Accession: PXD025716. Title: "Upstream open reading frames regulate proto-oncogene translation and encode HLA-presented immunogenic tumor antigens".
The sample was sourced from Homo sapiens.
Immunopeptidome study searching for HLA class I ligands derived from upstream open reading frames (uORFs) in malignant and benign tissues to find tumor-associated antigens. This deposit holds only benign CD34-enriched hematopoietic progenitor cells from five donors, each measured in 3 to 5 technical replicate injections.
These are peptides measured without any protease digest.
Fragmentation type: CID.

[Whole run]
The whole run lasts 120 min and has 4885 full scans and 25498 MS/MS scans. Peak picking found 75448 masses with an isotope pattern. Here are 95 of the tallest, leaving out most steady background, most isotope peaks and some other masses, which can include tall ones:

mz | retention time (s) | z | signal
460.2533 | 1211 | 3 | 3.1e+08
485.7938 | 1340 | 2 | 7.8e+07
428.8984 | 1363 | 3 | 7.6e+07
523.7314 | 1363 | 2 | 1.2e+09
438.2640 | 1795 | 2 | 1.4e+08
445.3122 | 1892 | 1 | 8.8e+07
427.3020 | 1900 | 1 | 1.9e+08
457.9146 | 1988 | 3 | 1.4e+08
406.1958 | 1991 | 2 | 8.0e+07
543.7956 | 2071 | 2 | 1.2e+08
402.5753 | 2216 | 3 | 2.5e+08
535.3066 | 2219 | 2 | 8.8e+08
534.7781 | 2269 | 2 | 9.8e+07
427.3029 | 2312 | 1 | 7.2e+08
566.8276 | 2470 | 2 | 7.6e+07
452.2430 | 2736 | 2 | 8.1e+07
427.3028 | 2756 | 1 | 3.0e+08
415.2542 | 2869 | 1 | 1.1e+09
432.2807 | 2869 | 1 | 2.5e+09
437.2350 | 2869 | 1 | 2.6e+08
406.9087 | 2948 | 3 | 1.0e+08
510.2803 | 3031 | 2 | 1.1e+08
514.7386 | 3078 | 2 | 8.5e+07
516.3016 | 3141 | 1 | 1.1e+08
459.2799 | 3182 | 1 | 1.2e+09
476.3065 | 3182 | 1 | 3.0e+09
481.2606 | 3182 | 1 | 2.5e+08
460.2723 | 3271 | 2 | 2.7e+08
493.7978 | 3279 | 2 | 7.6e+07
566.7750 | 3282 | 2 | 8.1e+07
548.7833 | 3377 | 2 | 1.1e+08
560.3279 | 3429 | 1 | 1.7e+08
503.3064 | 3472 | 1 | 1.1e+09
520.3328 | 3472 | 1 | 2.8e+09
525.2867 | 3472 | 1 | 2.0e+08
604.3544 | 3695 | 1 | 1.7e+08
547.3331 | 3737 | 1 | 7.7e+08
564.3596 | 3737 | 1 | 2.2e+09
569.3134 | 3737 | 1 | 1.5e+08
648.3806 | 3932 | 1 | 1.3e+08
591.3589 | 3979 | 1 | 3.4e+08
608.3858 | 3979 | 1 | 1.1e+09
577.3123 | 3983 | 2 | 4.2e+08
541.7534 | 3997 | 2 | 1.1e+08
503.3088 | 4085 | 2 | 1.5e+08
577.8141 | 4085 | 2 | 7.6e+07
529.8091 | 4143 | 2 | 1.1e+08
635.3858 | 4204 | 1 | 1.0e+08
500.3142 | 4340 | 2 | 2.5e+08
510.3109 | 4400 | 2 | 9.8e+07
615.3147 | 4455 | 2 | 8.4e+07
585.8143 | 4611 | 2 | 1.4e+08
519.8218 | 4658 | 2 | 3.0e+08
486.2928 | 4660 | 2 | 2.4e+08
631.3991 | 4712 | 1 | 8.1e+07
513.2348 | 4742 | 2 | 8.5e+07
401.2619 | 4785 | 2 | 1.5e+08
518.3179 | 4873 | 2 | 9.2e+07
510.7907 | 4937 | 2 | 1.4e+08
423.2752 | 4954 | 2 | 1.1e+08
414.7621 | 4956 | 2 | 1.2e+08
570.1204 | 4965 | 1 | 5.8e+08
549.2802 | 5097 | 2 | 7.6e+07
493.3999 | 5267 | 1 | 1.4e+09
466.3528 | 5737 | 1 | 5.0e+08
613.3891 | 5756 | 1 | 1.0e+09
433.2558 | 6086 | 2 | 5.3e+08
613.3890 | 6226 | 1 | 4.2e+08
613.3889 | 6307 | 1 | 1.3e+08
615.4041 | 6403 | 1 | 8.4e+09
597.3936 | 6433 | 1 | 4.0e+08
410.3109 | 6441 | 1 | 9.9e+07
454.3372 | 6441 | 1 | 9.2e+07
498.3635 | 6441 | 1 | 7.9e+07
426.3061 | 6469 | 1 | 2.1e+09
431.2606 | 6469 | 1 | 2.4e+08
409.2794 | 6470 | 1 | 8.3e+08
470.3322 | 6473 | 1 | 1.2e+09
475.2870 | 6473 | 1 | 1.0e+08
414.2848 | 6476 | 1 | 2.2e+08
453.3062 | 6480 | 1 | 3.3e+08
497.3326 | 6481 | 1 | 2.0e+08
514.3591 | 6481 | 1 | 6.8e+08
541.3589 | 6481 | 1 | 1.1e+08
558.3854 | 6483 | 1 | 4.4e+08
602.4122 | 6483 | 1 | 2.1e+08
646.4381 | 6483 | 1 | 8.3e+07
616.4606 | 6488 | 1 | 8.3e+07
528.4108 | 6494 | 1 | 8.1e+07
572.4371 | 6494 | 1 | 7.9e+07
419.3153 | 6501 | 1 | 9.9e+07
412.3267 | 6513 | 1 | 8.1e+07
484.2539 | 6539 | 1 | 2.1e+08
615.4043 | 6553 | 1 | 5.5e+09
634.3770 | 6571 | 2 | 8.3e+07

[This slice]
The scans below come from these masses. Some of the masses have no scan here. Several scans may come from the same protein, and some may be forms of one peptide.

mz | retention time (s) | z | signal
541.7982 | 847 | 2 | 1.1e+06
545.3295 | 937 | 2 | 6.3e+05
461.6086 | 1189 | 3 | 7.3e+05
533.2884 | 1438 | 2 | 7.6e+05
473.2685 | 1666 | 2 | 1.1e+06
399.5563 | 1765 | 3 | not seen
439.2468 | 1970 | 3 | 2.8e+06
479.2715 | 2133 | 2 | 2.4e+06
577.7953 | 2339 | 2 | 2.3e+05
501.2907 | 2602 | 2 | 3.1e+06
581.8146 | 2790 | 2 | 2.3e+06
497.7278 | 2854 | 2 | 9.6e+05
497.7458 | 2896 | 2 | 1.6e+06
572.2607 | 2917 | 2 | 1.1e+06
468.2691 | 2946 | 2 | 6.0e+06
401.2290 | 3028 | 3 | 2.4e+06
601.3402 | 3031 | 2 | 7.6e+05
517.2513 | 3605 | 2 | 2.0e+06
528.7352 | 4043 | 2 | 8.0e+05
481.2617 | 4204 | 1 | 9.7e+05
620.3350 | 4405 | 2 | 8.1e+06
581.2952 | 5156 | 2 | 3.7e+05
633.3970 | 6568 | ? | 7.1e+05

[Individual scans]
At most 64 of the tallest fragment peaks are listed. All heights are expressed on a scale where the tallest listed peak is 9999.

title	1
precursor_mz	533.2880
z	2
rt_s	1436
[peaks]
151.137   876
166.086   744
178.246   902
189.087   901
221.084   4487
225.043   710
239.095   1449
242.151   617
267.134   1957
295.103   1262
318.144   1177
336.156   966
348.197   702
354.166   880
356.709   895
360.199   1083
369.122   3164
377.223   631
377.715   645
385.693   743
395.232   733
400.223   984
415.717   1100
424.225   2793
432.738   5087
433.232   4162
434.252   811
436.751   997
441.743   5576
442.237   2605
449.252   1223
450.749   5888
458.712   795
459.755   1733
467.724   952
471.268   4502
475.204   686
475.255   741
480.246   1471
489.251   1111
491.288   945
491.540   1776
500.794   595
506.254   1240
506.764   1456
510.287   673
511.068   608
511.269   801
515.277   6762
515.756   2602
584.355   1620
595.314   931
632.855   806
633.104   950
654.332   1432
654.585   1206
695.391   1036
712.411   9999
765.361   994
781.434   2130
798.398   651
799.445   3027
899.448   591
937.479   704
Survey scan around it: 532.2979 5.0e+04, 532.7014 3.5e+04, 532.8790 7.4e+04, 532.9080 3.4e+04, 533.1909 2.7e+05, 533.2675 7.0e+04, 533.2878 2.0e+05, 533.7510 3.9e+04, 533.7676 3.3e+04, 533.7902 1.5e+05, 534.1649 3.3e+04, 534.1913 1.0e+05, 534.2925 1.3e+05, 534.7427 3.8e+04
Rank 1: KRADLQSTF [near certain, 99%]
From: Protein MCM10 homolog (MCM10, Q7L590)
Fragment ions: {"y1+": 166.086, "y2+": 267.134, "y3+": 354.166, "y5+": 595.314, "y8+": 937.479, "b4+": 471.268, "b5+": 584.355, "b6+": 712.411, "b6++": 356.709, "b7+": 799.445, "b7++": 400.223, "b8++": 450.749, "y3-H2O+": 336.156, "b6-NH3+": 695.391, "b6-NH3++": 348.197, "b7-H2O+": 781.434, "b8-H2O++": 441.743, "b8-NH3++": 442.237, "internal-ST": 189.087, "internal-LQ": 242.151}

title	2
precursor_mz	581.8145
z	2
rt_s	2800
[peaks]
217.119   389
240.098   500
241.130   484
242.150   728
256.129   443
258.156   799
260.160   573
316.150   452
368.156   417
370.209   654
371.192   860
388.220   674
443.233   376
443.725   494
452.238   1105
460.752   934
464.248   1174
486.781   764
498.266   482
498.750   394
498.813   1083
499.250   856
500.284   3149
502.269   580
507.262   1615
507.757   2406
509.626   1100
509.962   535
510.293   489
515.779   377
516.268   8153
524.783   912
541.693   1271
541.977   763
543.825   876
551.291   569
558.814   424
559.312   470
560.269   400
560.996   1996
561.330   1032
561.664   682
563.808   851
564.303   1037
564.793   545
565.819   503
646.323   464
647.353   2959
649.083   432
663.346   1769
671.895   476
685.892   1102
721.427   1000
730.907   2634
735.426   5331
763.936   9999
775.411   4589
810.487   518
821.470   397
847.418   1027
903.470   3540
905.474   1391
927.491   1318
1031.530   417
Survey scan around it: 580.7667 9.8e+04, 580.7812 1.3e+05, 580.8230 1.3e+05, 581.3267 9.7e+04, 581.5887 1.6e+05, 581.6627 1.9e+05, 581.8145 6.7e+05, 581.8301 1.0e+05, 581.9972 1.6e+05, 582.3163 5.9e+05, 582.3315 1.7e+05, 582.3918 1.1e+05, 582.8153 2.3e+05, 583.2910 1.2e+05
Rank 1: TRLEFQQQL [near certain, 99%]
From: Bublin coiled-coil protein (BBLN, Q9BUW7)
Fragment ions: {"y2+": 260.160, "y3+": 388.220, "y5+": 663.346, "y7+": 905.474, "b2+": 258.156, "b4+": 500.284, "b5+": 647.353, "b6+": 775.411, "b7+": 903.470, "b7++": 452.238, "b8+": 1031.530, "y2-H2O+": 242.150, "y3-H2O+": 370.209, "y3-NH3+": 371.192, "y4-H2O+": 498.266, "y4-NH3+": 499.250, "y5-NH3+": 646.323, "b2-NH3+": 241.130, "b7-H2O++": 443.233, "b7-NH3++": 443.725, "b8-H2O++": 507.262, "b8-NH3++": 507.757}

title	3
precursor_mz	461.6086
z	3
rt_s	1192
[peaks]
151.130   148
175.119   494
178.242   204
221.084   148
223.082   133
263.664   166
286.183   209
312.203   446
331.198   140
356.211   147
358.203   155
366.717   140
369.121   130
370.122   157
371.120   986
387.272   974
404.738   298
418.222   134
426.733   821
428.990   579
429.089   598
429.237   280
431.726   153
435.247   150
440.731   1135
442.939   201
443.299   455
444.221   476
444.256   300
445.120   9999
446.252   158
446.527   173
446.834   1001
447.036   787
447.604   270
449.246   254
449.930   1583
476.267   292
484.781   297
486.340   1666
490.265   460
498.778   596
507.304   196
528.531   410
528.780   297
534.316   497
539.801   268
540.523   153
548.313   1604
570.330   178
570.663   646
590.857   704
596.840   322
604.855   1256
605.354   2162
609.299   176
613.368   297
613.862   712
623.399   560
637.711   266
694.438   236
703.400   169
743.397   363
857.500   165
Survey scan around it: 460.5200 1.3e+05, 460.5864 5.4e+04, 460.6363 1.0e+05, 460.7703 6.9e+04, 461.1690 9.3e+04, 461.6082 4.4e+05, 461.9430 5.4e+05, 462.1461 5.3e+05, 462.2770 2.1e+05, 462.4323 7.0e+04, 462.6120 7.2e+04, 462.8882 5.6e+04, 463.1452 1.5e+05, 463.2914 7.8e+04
Rank 1: GVGRRYAHVVLR [near certain, 99%]
From: Small ribosomal subunit protein uS13 (RPS18, P62269)
Fragment ions: {"y1+": 175.119, "y3+": 387.272, "y4+": 486.340, "y5+": 623.399, "y5++": 312.203, "y6+": 694.438, "y7+": 857.500, "y8++": 507.304, "y10++": 613.862, "b5++": 263.664, "b8++": 449.246, "b9++": 498.778, "b10++": 548.313, "b11++": 604.855, "y10-NH3++": 605.354, "b7-NH3+": 743.397, "b8-NH3++": 440.731, "b9-NH3++": 490.265, "b10-NH3++": 539.801}

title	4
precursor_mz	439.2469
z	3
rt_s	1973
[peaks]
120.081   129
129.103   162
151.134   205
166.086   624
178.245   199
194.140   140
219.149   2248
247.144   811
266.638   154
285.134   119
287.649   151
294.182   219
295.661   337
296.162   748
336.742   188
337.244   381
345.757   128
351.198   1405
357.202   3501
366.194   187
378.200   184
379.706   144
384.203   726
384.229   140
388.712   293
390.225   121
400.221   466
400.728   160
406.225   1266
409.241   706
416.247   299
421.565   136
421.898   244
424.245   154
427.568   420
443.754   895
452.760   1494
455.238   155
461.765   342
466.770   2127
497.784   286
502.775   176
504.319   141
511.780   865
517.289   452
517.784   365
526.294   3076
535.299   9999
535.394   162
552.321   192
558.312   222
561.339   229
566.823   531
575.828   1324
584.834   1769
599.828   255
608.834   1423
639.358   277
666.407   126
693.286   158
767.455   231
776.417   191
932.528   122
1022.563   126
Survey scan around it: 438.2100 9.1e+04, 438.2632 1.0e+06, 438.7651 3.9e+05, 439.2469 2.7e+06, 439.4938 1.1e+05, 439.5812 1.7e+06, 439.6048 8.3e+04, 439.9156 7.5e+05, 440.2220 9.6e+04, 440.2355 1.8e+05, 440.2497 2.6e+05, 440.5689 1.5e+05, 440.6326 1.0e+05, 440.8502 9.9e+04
Rank 1: VFHTNRGPIKF [near certain, 99%]
From: GTP-binding nuclear protein Ran (RAN, P62826)
Fragment ions: {"y1+": 166.086, "y2+": 294.182, "y4+": 504.319, "y5+": 561.339, "y7++": 416.247, "y8+": 932.528, "y8++": 466.770, "y9++": 535.299, "y9+++": 357.202, "y10++": 608.834, "y10+++": 406.225, "b2+": 247.144, "b3+": 384.203, "b6++": 378.200, "b8++": 455.238, "b9+": 1022.563, "b9++": 511.780, "b10++": 575.828, "y9-H2O++": 526.294, "y10-H2O++": 599.828, "b3-H2O+": 366.194, "b9-H2O++": 502.775, "b10-H2O++": 566.823, "a2+": 219.149, "internal-FH": 285.134, "Imm-F": 120.081}

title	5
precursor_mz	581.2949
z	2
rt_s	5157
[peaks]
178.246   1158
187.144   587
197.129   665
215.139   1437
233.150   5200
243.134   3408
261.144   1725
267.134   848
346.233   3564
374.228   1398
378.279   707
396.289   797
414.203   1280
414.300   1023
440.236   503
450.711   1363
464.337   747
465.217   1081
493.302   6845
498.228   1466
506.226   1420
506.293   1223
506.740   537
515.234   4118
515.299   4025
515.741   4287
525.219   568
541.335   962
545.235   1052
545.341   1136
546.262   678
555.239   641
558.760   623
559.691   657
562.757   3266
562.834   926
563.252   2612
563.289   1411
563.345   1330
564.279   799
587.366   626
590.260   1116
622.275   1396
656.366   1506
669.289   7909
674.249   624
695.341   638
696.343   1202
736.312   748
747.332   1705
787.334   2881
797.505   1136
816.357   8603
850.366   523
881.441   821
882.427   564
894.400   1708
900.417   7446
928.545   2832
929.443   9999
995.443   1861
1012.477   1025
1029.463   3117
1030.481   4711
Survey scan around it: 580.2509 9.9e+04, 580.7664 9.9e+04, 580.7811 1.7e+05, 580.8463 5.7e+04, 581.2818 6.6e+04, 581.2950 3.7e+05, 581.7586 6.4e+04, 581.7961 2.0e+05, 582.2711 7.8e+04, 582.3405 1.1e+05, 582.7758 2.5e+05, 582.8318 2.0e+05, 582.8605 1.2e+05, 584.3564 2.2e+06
Rank 1: VYDQYFITL [near certain, 99%]
From: Phospholipid-transporting ATPase ID (ATP8B2, P98198)
Fragment ions: {"y2+": 233.150, "y3+": 346.233, "y4+": 493.302, "y5+": 656.366, "b4+": 506.226, "b5+": 669.289, "b6+": 816.357, "b7+": 929.443, "b8+": 1030.481, "y2-H2O+": 215.139, "y7-H2O+": 881.441, "y7-NH3+": 882.427, "b8-H2O+": 1012.477}
Probably co-isolated: QEVENFFTF/2 at m/z 580.77, with y2+ 267.134, y3+ 414.203, b6+ 747.332, b7+ 894.400, b8+ 995.443

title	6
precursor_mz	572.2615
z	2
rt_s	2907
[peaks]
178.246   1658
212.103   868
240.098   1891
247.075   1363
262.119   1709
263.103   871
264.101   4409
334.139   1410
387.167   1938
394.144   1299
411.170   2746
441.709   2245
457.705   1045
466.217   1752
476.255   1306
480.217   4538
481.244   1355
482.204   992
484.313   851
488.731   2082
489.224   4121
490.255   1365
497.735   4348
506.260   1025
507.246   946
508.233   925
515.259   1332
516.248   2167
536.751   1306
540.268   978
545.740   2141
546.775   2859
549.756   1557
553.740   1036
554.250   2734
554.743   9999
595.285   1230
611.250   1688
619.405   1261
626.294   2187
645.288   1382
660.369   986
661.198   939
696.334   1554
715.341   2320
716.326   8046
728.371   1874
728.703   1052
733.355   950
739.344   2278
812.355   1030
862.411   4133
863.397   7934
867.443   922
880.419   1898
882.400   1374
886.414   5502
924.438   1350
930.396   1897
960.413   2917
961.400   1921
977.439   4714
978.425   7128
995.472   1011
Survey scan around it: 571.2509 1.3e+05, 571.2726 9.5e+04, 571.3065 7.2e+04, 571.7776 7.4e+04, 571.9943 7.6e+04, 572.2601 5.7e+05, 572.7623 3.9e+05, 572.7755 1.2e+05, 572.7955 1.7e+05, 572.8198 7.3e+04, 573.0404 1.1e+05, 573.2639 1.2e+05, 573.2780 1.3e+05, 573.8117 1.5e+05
Rank 1: QEFKEAFNM [near certain, 99%]
From: Myosin regulatory light polypeptide 9 (MYL9, P24844) (or a close relative)
Fragment ions: {"y2+": 264.101, "y3+": 411.170, "y4+": 482.204, "y5+": 611.250, "y6+": 739.344, "y7+": 886.414, "y8++": 508.233, "b6+": 733.355, "b7+": 880.419, "b8++": 497.735, "y2-NH3+": 247.075, "y3-NH3+": 394.144, "b2-H2O+": 240.098, "b3-H2O+": 387.167, "b4-H2O+": 515.259, "b4-NH3+": 516.248, "b5-NH3+": 645.288, "b6-H2O+": 715.341, "b6-NH3+": 716.326, "b7-H2O+": 862.411, "b7-NH3+": 863.397, "b8-NH3+": 977.439, "b8-H2O++": 488.731, "b8-NH3++": 489.224, "internal-FN": 262.119}

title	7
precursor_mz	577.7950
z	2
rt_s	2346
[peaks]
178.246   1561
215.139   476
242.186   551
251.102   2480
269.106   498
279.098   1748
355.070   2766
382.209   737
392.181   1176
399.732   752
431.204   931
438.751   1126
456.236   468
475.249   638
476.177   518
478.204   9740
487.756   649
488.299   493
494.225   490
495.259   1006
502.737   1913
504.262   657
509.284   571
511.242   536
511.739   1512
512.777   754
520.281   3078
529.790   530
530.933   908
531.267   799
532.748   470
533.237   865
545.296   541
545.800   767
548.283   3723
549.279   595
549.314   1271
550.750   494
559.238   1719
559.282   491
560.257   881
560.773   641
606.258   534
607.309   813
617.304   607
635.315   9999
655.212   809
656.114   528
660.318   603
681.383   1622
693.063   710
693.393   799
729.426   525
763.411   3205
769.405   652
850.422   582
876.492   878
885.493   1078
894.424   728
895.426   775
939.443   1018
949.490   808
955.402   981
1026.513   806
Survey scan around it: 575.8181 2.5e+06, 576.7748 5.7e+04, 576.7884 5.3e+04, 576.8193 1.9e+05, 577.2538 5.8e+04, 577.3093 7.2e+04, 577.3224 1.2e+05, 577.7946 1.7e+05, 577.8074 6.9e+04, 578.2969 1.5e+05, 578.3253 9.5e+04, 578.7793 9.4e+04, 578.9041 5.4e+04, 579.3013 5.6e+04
Rank 1: DYLKSPERF [near certain, 99%]
From: Mitochondrial inner membrane m-AAA protease component paraplegin (SPG7, Q9UQ90)
Fragment ions: {"y4+": 548.283, "y5+": 635.315, "y6+": 763.411, "y6++": 382.209, "y7+": 876.492, "y7++": 438.751, "b2+": 279.098, "b3+": 392.181, "b4+": 520.281, "b5+": 607.309, "b8++": 495.259, "y5-H2O+": 617.304, "a2+": 251.102}

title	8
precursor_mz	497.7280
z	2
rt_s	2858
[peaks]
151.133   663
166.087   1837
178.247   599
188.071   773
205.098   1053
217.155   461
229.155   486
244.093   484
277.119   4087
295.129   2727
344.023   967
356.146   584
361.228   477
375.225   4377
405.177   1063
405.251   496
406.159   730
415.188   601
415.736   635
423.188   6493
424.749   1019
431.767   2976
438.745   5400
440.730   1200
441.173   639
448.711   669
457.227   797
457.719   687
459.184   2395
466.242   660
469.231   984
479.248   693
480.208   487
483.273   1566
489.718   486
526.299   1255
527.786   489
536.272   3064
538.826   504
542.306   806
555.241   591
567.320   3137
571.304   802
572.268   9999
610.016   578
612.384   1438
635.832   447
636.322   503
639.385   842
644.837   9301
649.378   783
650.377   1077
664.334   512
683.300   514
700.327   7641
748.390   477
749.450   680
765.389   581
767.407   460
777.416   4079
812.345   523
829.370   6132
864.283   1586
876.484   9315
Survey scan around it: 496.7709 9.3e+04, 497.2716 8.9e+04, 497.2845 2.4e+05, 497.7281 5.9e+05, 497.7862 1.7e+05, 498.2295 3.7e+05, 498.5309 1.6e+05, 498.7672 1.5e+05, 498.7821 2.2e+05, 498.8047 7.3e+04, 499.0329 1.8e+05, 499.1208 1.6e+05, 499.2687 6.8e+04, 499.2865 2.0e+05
Rank 1: DQSQIQEF [near certain, 99%]
From: Myosin regulatory light polypeptide 9 (MYL9, P24844) (or a close relative)
Fragment ions: {"y1+": 166.087, "y2+": 295.129, "y3+": 423.188, "y4+": 536.272, "y5+": 664.334, "b2+": 244.093, "b4+": 459.184, "b5+": 572.268, "b6+": 700.327, "b7+": 829.370, "y2-H2O+": 277.119, "y3-H2O+": 405.177, "y3-NH3+": 406.159, "b4-H2O+": 441.173, "b5-NH3+": 555.241, "b6-NH3+": 683.300, "b7-NH3+": 812.345}

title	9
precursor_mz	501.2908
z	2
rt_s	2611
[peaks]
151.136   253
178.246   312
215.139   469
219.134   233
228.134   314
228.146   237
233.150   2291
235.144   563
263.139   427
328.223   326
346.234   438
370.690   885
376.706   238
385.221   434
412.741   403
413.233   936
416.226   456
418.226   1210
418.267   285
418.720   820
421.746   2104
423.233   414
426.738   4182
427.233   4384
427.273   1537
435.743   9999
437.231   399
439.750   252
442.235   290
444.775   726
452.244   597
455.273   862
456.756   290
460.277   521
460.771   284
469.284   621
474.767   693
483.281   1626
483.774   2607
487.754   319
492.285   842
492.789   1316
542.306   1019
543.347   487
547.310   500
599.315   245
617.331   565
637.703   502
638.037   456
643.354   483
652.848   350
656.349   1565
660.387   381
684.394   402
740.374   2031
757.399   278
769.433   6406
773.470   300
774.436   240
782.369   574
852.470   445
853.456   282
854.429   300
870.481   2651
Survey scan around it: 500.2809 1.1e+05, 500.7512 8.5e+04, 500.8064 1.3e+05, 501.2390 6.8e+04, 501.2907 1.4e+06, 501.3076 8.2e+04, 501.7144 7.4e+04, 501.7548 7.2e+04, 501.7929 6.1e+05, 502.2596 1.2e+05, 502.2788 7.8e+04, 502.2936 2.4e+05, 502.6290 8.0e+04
Rank 1: ARNLSNLTL [near certain, 99%]
From: T-complex protein 11-like protein 2 (TCP11L2, Q8N4U5)
Fragment ions: {"y2+": 233.150, "y3+": 346.234, "y4+": 460.277, "y5+": 547.310, "y7+": 774.436, "b2+": 228.146, "b4+": 455.273, "b5+": 542.306, "b6+": 656.349, "b7+": 769.433, "b7++": 385.221, "b8+": 870.481, "b8++": 435.743, "y2-H2O+": 215.139, "y3-H2O+": 328.223, "b4-H2O++": 219.134, "b7-NH3++": 376.706, "b8-H2O+": 852.470, "b8-NH3+": 853.456, "b8-H2O++": 426.738, "b8-NH3++": 427.233, "precursor-H2O++": 492.285, "internal-NL": 228.134}

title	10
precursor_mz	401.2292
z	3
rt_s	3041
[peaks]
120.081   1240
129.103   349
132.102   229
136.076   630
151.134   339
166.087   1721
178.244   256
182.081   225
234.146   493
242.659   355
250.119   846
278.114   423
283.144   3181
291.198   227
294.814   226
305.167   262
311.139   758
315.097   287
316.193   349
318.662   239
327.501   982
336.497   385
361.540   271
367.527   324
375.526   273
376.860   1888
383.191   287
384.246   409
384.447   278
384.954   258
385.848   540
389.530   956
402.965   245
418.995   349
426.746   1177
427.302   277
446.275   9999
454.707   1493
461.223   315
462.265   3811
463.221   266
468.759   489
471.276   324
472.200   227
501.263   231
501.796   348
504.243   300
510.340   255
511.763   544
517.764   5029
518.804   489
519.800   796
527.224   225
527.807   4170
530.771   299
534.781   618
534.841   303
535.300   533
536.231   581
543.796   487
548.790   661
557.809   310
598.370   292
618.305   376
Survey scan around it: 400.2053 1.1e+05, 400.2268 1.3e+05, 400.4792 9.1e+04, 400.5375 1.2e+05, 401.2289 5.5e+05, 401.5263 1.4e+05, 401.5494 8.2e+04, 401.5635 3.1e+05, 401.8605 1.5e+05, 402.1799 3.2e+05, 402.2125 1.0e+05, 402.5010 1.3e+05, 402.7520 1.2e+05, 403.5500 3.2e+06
Rank 1: FYNRLTKLF [near certain, 98%]
From: Orofacial cleft 1 candidate gene 1 protein (OFCC1, Q8IZS5)
Fragment ions: {"y1+": 166.087, "y7++": 446.275, "y8++": 527.807, "b2+": 311.139, "b8++": 518.804, "a2+": 283.144, "internal-YN-CO": 250.119, "internal-YN": 278.114, "Imm-F": 120.081, "Imm-Y": 136.076}

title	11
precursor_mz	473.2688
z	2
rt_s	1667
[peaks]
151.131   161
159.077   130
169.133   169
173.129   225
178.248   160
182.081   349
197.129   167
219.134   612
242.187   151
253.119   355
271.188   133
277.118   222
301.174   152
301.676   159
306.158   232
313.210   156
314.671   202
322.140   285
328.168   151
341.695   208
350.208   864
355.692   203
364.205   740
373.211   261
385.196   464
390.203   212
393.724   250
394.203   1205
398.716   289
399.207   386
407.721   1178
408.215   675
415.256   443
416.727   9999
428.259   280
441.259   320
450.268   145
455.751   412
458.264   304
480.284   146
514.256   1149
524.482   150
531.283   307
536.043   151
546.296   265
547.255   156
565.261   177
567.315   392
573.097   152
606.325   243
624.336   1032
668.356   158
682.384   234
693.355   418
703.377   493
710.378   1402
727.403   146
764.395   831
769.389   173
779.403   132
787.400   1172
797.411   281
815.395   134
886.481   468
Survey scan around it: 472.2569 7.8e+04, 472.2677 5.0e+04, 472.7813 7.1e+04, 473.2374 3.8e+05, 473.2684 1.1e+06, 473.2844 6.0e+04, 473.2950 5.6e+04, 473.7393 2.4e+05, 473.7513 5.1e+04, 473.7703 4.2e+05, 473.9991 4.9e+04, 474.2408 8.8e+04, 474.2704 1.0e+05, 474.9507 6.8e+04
Rank 1: RRSMPVSL [near certain, 99%]
From: Death-inducer obliterator 1 (DIDO1, Q9BTC0)
Fragment ions: {"y2+": 219.134, "y4+": 415.256, "y5+": 546.296, "b2+": 313.210, "b4+": 531.283, "b5++": 314.671, "b6+": 727.403, "b6++": 364.205, "b7++": 407.721, "b4-NH3+": 514.256, "b5-NH3++": 306.158, "b6-NH3+": 710.378, "b6-NH3++": 355.692, "b7-NH3+": 797.411, "b7-H2O++": 398.716, "b7-NH3++": 399.207, "internal-MPV": 328.168}
Probably co-isolated: SAYGSVKAY/2 at m/z 473.24, with b2+ 159.077, y1+ 182.081, y2+ 253.119, b3+ 322.140, y4+ 480.284, b6+ 565.261, y5+ 567.315, y6+ 624.336, b7+ 693.355, b8+ 764.395, y7+ 787.400

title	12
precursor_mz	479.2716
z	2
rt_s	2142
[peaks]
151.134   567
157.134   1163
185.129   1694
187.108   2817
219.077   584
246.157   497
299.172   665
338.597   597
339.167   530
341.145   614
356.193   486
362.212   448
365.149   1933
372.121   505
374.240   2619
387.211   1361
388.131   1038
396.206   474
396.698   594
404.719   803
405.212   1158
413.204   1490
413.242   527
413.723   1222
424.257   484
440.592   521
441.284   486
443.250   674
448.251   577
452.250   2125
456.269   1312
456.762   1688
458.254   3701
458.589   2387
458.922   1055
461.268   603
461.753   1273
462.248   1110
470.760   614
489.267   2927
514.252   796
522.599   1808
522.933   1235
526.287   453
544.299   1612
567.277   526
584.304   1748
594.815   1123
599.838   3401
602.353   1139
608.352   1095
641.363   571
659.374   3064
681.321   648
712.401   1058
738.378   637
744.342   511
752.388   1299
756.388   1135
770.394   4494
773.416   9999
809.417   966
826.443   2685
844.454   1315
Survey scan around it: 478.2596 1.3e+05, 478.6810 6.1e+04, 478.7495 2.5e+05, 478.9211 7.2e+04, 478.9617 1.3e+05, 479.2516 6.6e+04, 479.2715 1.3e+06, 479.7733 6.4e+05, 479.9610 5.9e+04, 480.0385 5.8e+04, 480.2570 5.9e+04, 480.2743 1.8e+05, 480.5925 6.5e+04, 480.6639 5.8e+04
Rank 1: LANGLDNKL [near certain, 99%]
From: Small ribosomal subunit protein uS13 (RPS18, P62269)
Fragment ions: {"y3+": 374.240, "y4+": 489.267, "y5+": 602.353, "y6+": 659.374, "y7+": 773.416, "y7++": 387.211, "y8+": 844.454, "b2+": 185.129, "b3+": 299.172, "b4+": 356.193, "b6+": 584.304, "b8+": 826.443, "b8++": 413.723, "y6-H2O+": 641.363, "y7-NH3+": 756.388, "b4-NH3+": 339.167, "b5-NH3+": 452.250, "b6-NH3+": 567.277, "b7-NH3+": 681.321, "b8-NH3+": 809.417, "b8-H2O++": 404.719, "b8-NH3++": 405.212, "a2+": 157.134, "precursor-NH3++": 470.760}

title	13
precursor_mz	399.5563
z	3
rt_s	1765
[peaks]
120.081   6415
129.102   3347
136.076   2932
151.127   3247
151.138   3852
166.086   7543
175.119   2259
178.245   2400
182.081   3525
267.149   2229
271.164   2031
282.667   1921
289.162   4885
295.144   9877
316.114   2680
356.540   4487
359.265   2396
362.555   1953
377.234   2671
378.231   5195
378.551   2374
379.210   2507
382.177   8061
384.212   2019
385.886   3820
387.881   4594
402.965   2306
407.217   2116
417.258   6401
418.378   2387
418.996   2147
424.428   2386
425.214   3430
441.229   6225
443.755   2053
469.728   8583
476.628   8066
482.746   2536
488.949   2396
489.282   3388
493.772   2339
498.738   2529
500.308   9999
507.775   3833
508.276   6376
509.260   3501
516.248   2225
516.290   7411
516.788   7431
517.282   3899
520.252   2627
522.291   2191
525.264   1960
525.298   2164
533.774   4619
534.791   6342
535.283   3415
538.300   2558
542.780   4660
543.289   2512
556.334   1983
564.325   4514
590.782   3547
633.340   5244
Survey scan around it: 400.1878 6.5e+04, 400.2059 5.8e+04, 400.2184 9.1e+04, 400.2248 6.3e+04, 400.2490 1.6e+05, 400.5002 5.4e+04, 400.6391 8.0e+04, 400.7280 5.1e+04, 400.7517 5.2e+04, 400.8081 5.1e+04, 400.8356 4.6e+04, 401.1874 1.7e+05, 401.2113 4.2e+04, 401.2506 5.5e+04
Rank 1: ERFSLFKNR [very likely, 90%]
From: Ubiquitin carboxyl-terminal hydrolase CYLD (CYLD, Q9NQC7)
Fragment ions: {"y1+": 175.119, "y2+": 289.162, "y3+": 417.258, "y4+": 564.325, "y4++": 282.667, "y8+++": 356.540, "b4+": 520.252, "b5+": 633.340, "Imm-F": 120.081}

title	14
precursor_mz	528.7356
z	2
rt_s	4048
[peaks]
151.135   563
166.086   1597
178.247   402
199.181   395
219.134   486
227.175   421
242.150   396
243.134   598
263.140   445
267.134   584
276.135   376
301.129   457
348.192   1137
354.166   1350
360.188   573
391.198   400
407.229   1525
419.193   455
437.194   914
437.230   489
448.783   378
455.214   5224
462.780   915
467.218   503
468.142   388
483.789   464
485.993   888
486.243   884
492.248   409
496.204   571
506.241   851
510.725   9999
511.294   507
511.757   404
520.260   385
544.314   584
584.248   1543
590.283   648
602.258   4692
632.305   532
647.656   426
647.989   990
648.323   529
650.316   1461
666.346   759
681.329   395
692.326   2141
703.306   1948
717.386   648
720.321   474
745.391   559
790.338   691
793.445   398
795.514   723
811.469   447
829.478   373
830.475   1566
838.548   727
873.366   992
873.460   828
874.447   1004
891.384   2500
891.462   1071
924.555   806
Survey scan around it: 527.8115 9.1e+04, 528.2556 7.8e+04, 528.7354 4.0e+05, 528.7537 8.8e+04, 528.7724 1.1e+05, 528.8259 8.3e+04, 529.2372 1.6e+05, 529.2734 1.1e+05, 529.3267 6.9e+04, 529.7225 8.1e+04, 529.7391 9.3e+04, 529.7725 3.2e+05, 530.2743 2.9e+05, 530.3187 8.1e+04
Rank 1: NWDSVTSTF [near certain, 99%]
From: Apolipoprotein A-I (APOA1, P02647)
Fragment ions: {"y1+": 166.086, "y2+": 267.134, "y3+": 354.166, "y4+": 455.214, "b2+": 301.129, "b5+": 602.258, "b6+": 703.306, "b7+": 790.338, "b8+": 891.384, "b5-H2O+": 584.248}

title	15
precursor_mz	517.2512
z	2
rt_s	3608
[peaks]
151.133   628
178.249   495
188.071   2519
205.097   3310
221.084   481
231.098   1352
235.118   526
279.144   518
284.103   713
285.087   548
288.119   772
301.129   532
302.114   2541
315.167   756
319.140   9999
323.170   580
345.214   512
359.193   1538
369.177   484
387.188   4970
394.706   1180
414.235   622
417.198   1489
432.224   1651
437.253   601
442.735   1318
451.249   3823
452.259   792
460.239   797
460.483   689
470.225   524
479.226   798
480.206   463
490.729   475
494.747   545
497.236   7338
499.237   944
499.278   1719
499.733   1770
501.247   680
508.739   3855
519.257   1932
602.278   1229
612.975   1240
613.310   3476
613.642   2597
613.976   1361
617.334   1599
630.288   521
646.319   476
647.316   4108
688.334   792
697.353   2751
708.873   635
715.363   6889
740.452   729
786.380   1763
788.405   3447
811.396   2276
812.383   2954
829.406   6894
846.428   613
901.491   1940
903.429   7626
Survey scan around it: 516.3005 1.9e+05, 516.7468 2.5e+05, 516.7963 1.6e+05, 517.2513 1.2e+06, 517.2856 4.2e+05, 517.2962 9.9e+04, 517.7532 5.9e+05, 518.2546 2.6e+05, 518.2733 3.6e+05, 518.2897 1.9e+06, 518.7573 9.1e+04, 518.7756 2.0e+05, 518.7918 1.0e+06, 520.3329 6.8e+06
Rank 1: TEGVQSLNW [near certain, 99%]
From: FACT complex subunit SPT16 (SUPT16H, Q9Y5B9)
Fragment ions: {"y1+": 205.097, "y2+": 319.140, "y3+": 432.224, "y4+": 519.257, "y5+": 647.316, "b2+": 231.098, "b3+": 288.119, "b4+": 387.188, "b6+": 602.278, "b7+": 715.363, "b8+": 829.406, "y2-H2O+": 301.129, "y2-NH3+": 302.114, "y4-H2O+": 501.247, "y5-NH3+": 630.288, "y7-NH3+": 786.380, "b4-H2O+": 369.177, "b5-H2O+": 497.236, "b7-H2O+": 697.353, "b8-H2O+": 811.396, "b8-NH3+": 812.383, "a4+": 359.193, "precursor-NH3++": 508.739, "internal-VQS": 315.167}

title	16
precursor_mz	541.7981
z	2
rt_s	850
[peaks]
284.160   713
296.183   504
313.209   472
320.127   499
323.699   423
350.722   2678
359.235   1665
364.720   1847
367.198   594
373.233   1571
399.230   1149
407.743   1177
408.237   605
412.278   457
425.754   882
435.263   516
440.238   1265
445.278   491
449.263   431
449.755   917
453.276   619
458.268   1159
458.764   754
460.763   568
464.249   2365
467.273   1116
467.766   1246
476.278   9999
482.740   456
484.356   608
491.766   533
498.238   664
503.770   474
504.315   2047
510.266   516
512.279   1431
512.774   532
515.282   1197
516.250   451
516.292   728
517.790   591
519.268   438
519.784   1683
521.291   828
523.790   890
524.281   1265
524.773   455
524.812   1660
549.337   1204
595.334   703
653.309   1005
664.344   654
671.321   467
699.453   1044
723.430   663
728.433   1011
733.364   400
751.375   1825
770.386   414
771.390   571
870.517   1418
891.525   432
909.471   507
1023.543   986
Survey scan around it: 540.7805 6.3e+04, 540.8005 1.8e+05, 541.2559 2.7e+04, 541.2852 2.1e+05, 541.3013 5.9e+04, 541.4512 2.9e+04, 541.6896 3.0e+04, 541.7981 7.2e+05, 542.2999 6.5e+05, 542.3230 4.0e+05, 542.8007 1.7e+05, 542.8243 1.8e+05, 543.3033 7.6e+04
Rank 1: RRVHPVSTM [near certain, 99%]
From: L-lactate dehydrogenase A chain (LDHA, P00338) (or a close relative)
Fragment ions: {"y6+": 671.321, "y7+": 770.386, "b2+": 313.209, "b3+": 412.278, "b4+": 549.337, "b5++": 323.699, "b6++": 373.233, "b8++": 467.273, "y3-H2O+": 320.127, "y5-H2O+": 516.250, "y6-H2O+": 653.309, "b2-NH3+": 296.183, "b6-NH3+": 728.433, "b6-NH3++": 364.720, "b7-H2O++": 407.743, "b7-NH3++": 408.237, "b8-H2O++": 458.268, "b8-NH3++": 458.764, "internal-PVS": 284.160}
Probably co-isolated: GRGNPIKVSR/2 at m/z 542.32, with b6+ 595.334, y6+ 699.453, b7+ 723.430, y8+ 870.517

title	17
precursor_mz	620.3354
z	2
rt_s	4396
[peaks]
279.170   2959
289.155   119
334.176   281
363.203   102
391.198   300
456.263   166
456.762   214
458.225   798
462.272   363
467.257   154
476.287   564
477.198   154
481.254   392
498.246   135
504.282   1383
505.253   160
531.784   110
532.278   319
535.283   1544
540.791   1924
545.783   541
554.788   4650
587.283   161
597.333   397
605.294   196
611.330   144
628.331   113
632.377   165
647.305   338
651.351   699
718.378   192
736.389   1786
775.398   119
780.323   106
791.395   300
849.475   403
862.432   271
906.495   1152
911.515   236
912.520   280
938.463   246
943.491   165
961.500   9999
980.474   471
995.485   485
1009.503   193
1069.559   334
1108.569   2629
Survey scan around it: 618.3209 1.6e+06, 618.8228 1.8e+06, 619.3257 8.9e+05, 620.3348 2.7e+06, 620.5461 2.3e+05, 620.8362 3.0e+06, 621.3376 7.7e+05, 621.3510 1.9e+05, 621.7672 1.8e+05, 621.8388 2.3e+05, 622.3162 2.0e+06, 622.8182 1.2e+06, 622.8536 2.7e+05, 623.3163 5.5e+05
Rank 1: GLYGIKDDVFL [near certain, 99%]
From: L-lactate dehydrogenase A chain (LDHA, P00338)
Fragment ions: {"y2+": 279.170, "y6+": 736.389, "y7+": 849.475, "y8+": 906.495, "y9+": 1069.559, "y9++": 535.283, "b3+": 334.176, "b4+": 391.198, "b5+": 504.282, "b6+": 632.377, "b8+": 862.432, "b9+": 961.500, "b9++": 481.254, "b10+": 1108.569, "b10++": 554.788, "y6-H2O+": 718.378, "b9-H2O+": 943.491, "b10-H2O++": 545.783, "a4+": 363.203, "a5+": 476.287, "precursor-H2O++": 611.330, "internal-KDDV": 458.225, "internal-YGIK": 462.272, "internal-DDVF": 477.198}

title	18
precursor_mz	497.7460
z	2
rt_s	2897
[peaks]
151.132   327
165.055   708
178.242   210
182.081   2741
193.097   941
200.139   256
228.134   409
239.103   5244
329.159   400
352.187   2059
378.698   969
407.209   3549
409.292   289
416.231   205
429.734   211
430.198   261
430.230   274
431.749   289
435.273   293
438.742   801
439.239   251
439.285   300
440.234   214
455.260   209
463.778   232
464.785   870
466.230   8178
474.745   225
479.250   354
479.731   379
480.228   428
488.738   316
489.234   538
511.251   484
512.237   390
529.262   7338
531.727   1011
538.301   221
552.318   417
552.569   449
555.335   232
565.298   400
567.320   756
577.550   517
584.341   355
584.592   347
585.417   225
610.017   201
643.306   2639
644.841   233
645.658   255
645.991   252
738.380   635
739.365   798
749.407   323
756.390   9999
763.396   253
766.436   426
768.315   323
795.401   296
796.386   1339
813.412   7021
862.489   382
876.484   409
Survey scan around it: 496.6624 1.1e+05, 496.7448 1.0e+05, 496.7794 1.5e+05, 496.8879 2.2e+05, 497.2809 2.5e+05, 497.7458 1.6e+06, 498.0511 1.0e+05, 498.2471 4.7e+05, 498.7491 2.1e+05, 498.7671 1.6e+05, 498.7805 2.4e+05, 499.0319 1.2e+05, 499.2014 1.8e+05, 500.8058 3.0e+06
Rank 1: QETAVNIGY [near certain, 99%]
From: Phospholipid-transporting ATPase ID (ATP8B2, P98198)
Fragment ions: {"y1+": 182.081, "y2+": 239.103, "y3+": 352.187, "y4+": 466.230, "y5+": 565.298, "b4+": 430.198, "b5+": 529.262, "b6+": 643.306, "b7+": 756.390, "b8+": 813.412, "b5-H2O+": 511.251, "b5-NH3+": 512.237, "b7-H2O+": 738.380, "b7-NH3+": 739.365, "b8-H2O+": 795.401, "b8-NH3+": 796.386, "precursor-H2O++": 488.738, "precursor-NH3++": 489.234, "internal-NI-CO": 200.139, "internal-NI": 228.134}

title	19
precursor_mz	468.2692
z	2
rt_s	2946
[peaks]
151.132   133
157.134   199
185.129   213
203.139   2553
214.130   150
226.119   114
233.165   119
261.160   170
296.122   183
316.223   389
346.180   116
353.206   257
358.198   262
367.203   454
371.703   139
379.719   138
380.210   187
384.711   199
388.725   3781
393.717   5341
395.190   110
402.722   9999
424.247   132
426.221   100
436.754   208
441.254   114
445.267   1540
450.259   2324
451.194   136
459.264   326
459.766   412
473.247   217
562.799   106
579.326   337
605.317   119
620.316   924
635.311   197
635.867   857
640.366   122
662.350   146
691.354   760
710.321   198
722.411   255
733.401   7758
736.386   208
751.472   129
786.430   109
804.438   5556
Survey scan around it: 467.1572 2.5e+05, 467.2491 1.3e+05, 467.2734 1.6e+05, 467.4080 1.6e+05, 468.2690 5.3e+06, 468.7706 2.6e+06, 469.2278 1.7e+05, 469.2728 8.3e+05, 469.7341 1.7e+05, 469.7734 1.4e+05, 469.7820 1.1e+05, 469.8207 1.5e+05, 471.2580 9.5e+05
Rank 1: GRTGTFIAI [toss-up, 50%]; GRTGTFIAL [toss-up, 50%]
I/L variants: identical fragment masses.
From: Receptor-type tyrosine-protein phosphatase eta (PTPRJ, Q12913) (or a close relative)
Fragment ions for the first candidate: {"y2+": 203.139, "y3+": 316.223, "y7+": 722.411, "b2+": 214.130, "b5+": 473.247, "b6+": 620.316, "b7+": 733.401, "b7++": 367.203, "b8+": 804.438, "b8++": 402.722, "y2-H2O+": 185.129, "b7-H2O++": 358.198, "b8-H2O+": 786.430, "b8-H2O++": 393.717, "precursor-H2O++": 459.264, "internal-FI-CO": 233.165, "internal-FI": 261.160}

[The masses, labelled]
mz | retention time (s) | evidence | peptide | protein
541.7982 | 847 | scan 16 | RRVHPVSTM | LDHA (or a close relative)
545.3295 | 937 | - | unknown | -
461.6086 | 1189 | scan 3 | GVGRRYAHVVLR | RPS18
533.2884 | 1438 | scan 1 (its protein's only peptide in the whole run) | KRADLQSTF | MCM10 (rests on one peptide)
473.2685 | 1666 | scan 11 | RRSMPVSL | DIDO1
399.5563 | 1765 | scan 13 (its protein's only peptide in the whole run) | ERFSLFKNR | CYLD (rests on one peptide)
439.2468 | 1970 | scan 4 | VFHTNRGPIKF | RAN
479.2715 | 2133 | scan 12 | LANGLDNKL | RPS18
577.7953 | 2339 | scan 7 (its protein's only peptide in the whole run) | DYLKSPERF | SPG7 (rests on one peptide)
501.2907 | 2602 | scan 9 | ARNLSNLTL | TCP11L2
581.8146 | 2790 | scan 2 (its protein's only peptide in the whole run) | TRLEFQQQL | BBLN (rests on one peptide)
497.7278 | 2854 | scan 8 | DQSQIQEF | MYL9 (or a close relative)
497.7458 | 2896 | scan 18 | QETAVNIGY | ATP8B2
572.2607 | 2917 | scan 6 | QEFKEAFNM | MYL9 (or a close relative)
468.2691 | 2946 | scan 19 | GRTGTFIAI (I or L uncertain) | PTPRJ (or a close relative)
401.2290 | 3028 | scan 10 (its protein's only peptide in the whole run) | FYNRLTKLF | OFCC1 (rests on one peptide)
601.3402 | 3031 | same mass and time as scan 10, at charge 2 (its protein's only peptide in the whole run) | FYNRLTKLF | OFCC1 (rests on one peptide)
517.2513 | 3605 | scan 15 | TEGVQSLNW | SUPT16H
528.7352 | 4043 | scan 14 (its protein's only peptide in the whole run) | NWDSVTSTF | APOA1 (rests on one peptide)
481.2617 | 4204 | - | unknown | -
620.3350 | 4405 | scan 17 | GLYGIKDDVFL | LDHA
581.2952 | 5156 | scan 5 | VYDQYFITL | ATP8B2
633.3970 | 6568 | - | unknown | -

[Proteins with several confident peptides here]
- Scans 3 and 12: 2 peptides of Small ribosomal subunit protein uS13 (RPS18, P62269). These scans cover residues 35-46 and 99-107 of its 152 residues.
- Scans 5 and 18: 2 peptides of Phospholipid-transporting ATPase ID (ATP8B2, P98198). These scans cover residues 697-705 and 919-927 of its 1209 residues.
- Scans 6 and 8: 2 peptides of Myosin regulatory light polypeptide 9 (MYL9, P24844). These scans cover residues 27-40 of its 172 residues. Each could also come from a close relative.
- Scans 16 and 17: 2 peptides of L-lactate dehydrogenase A chain (LDHA, P00338). These scans cover residues 268-276 and 279-289 of its 332 residues. 1 of the peptides could also come from a close relative.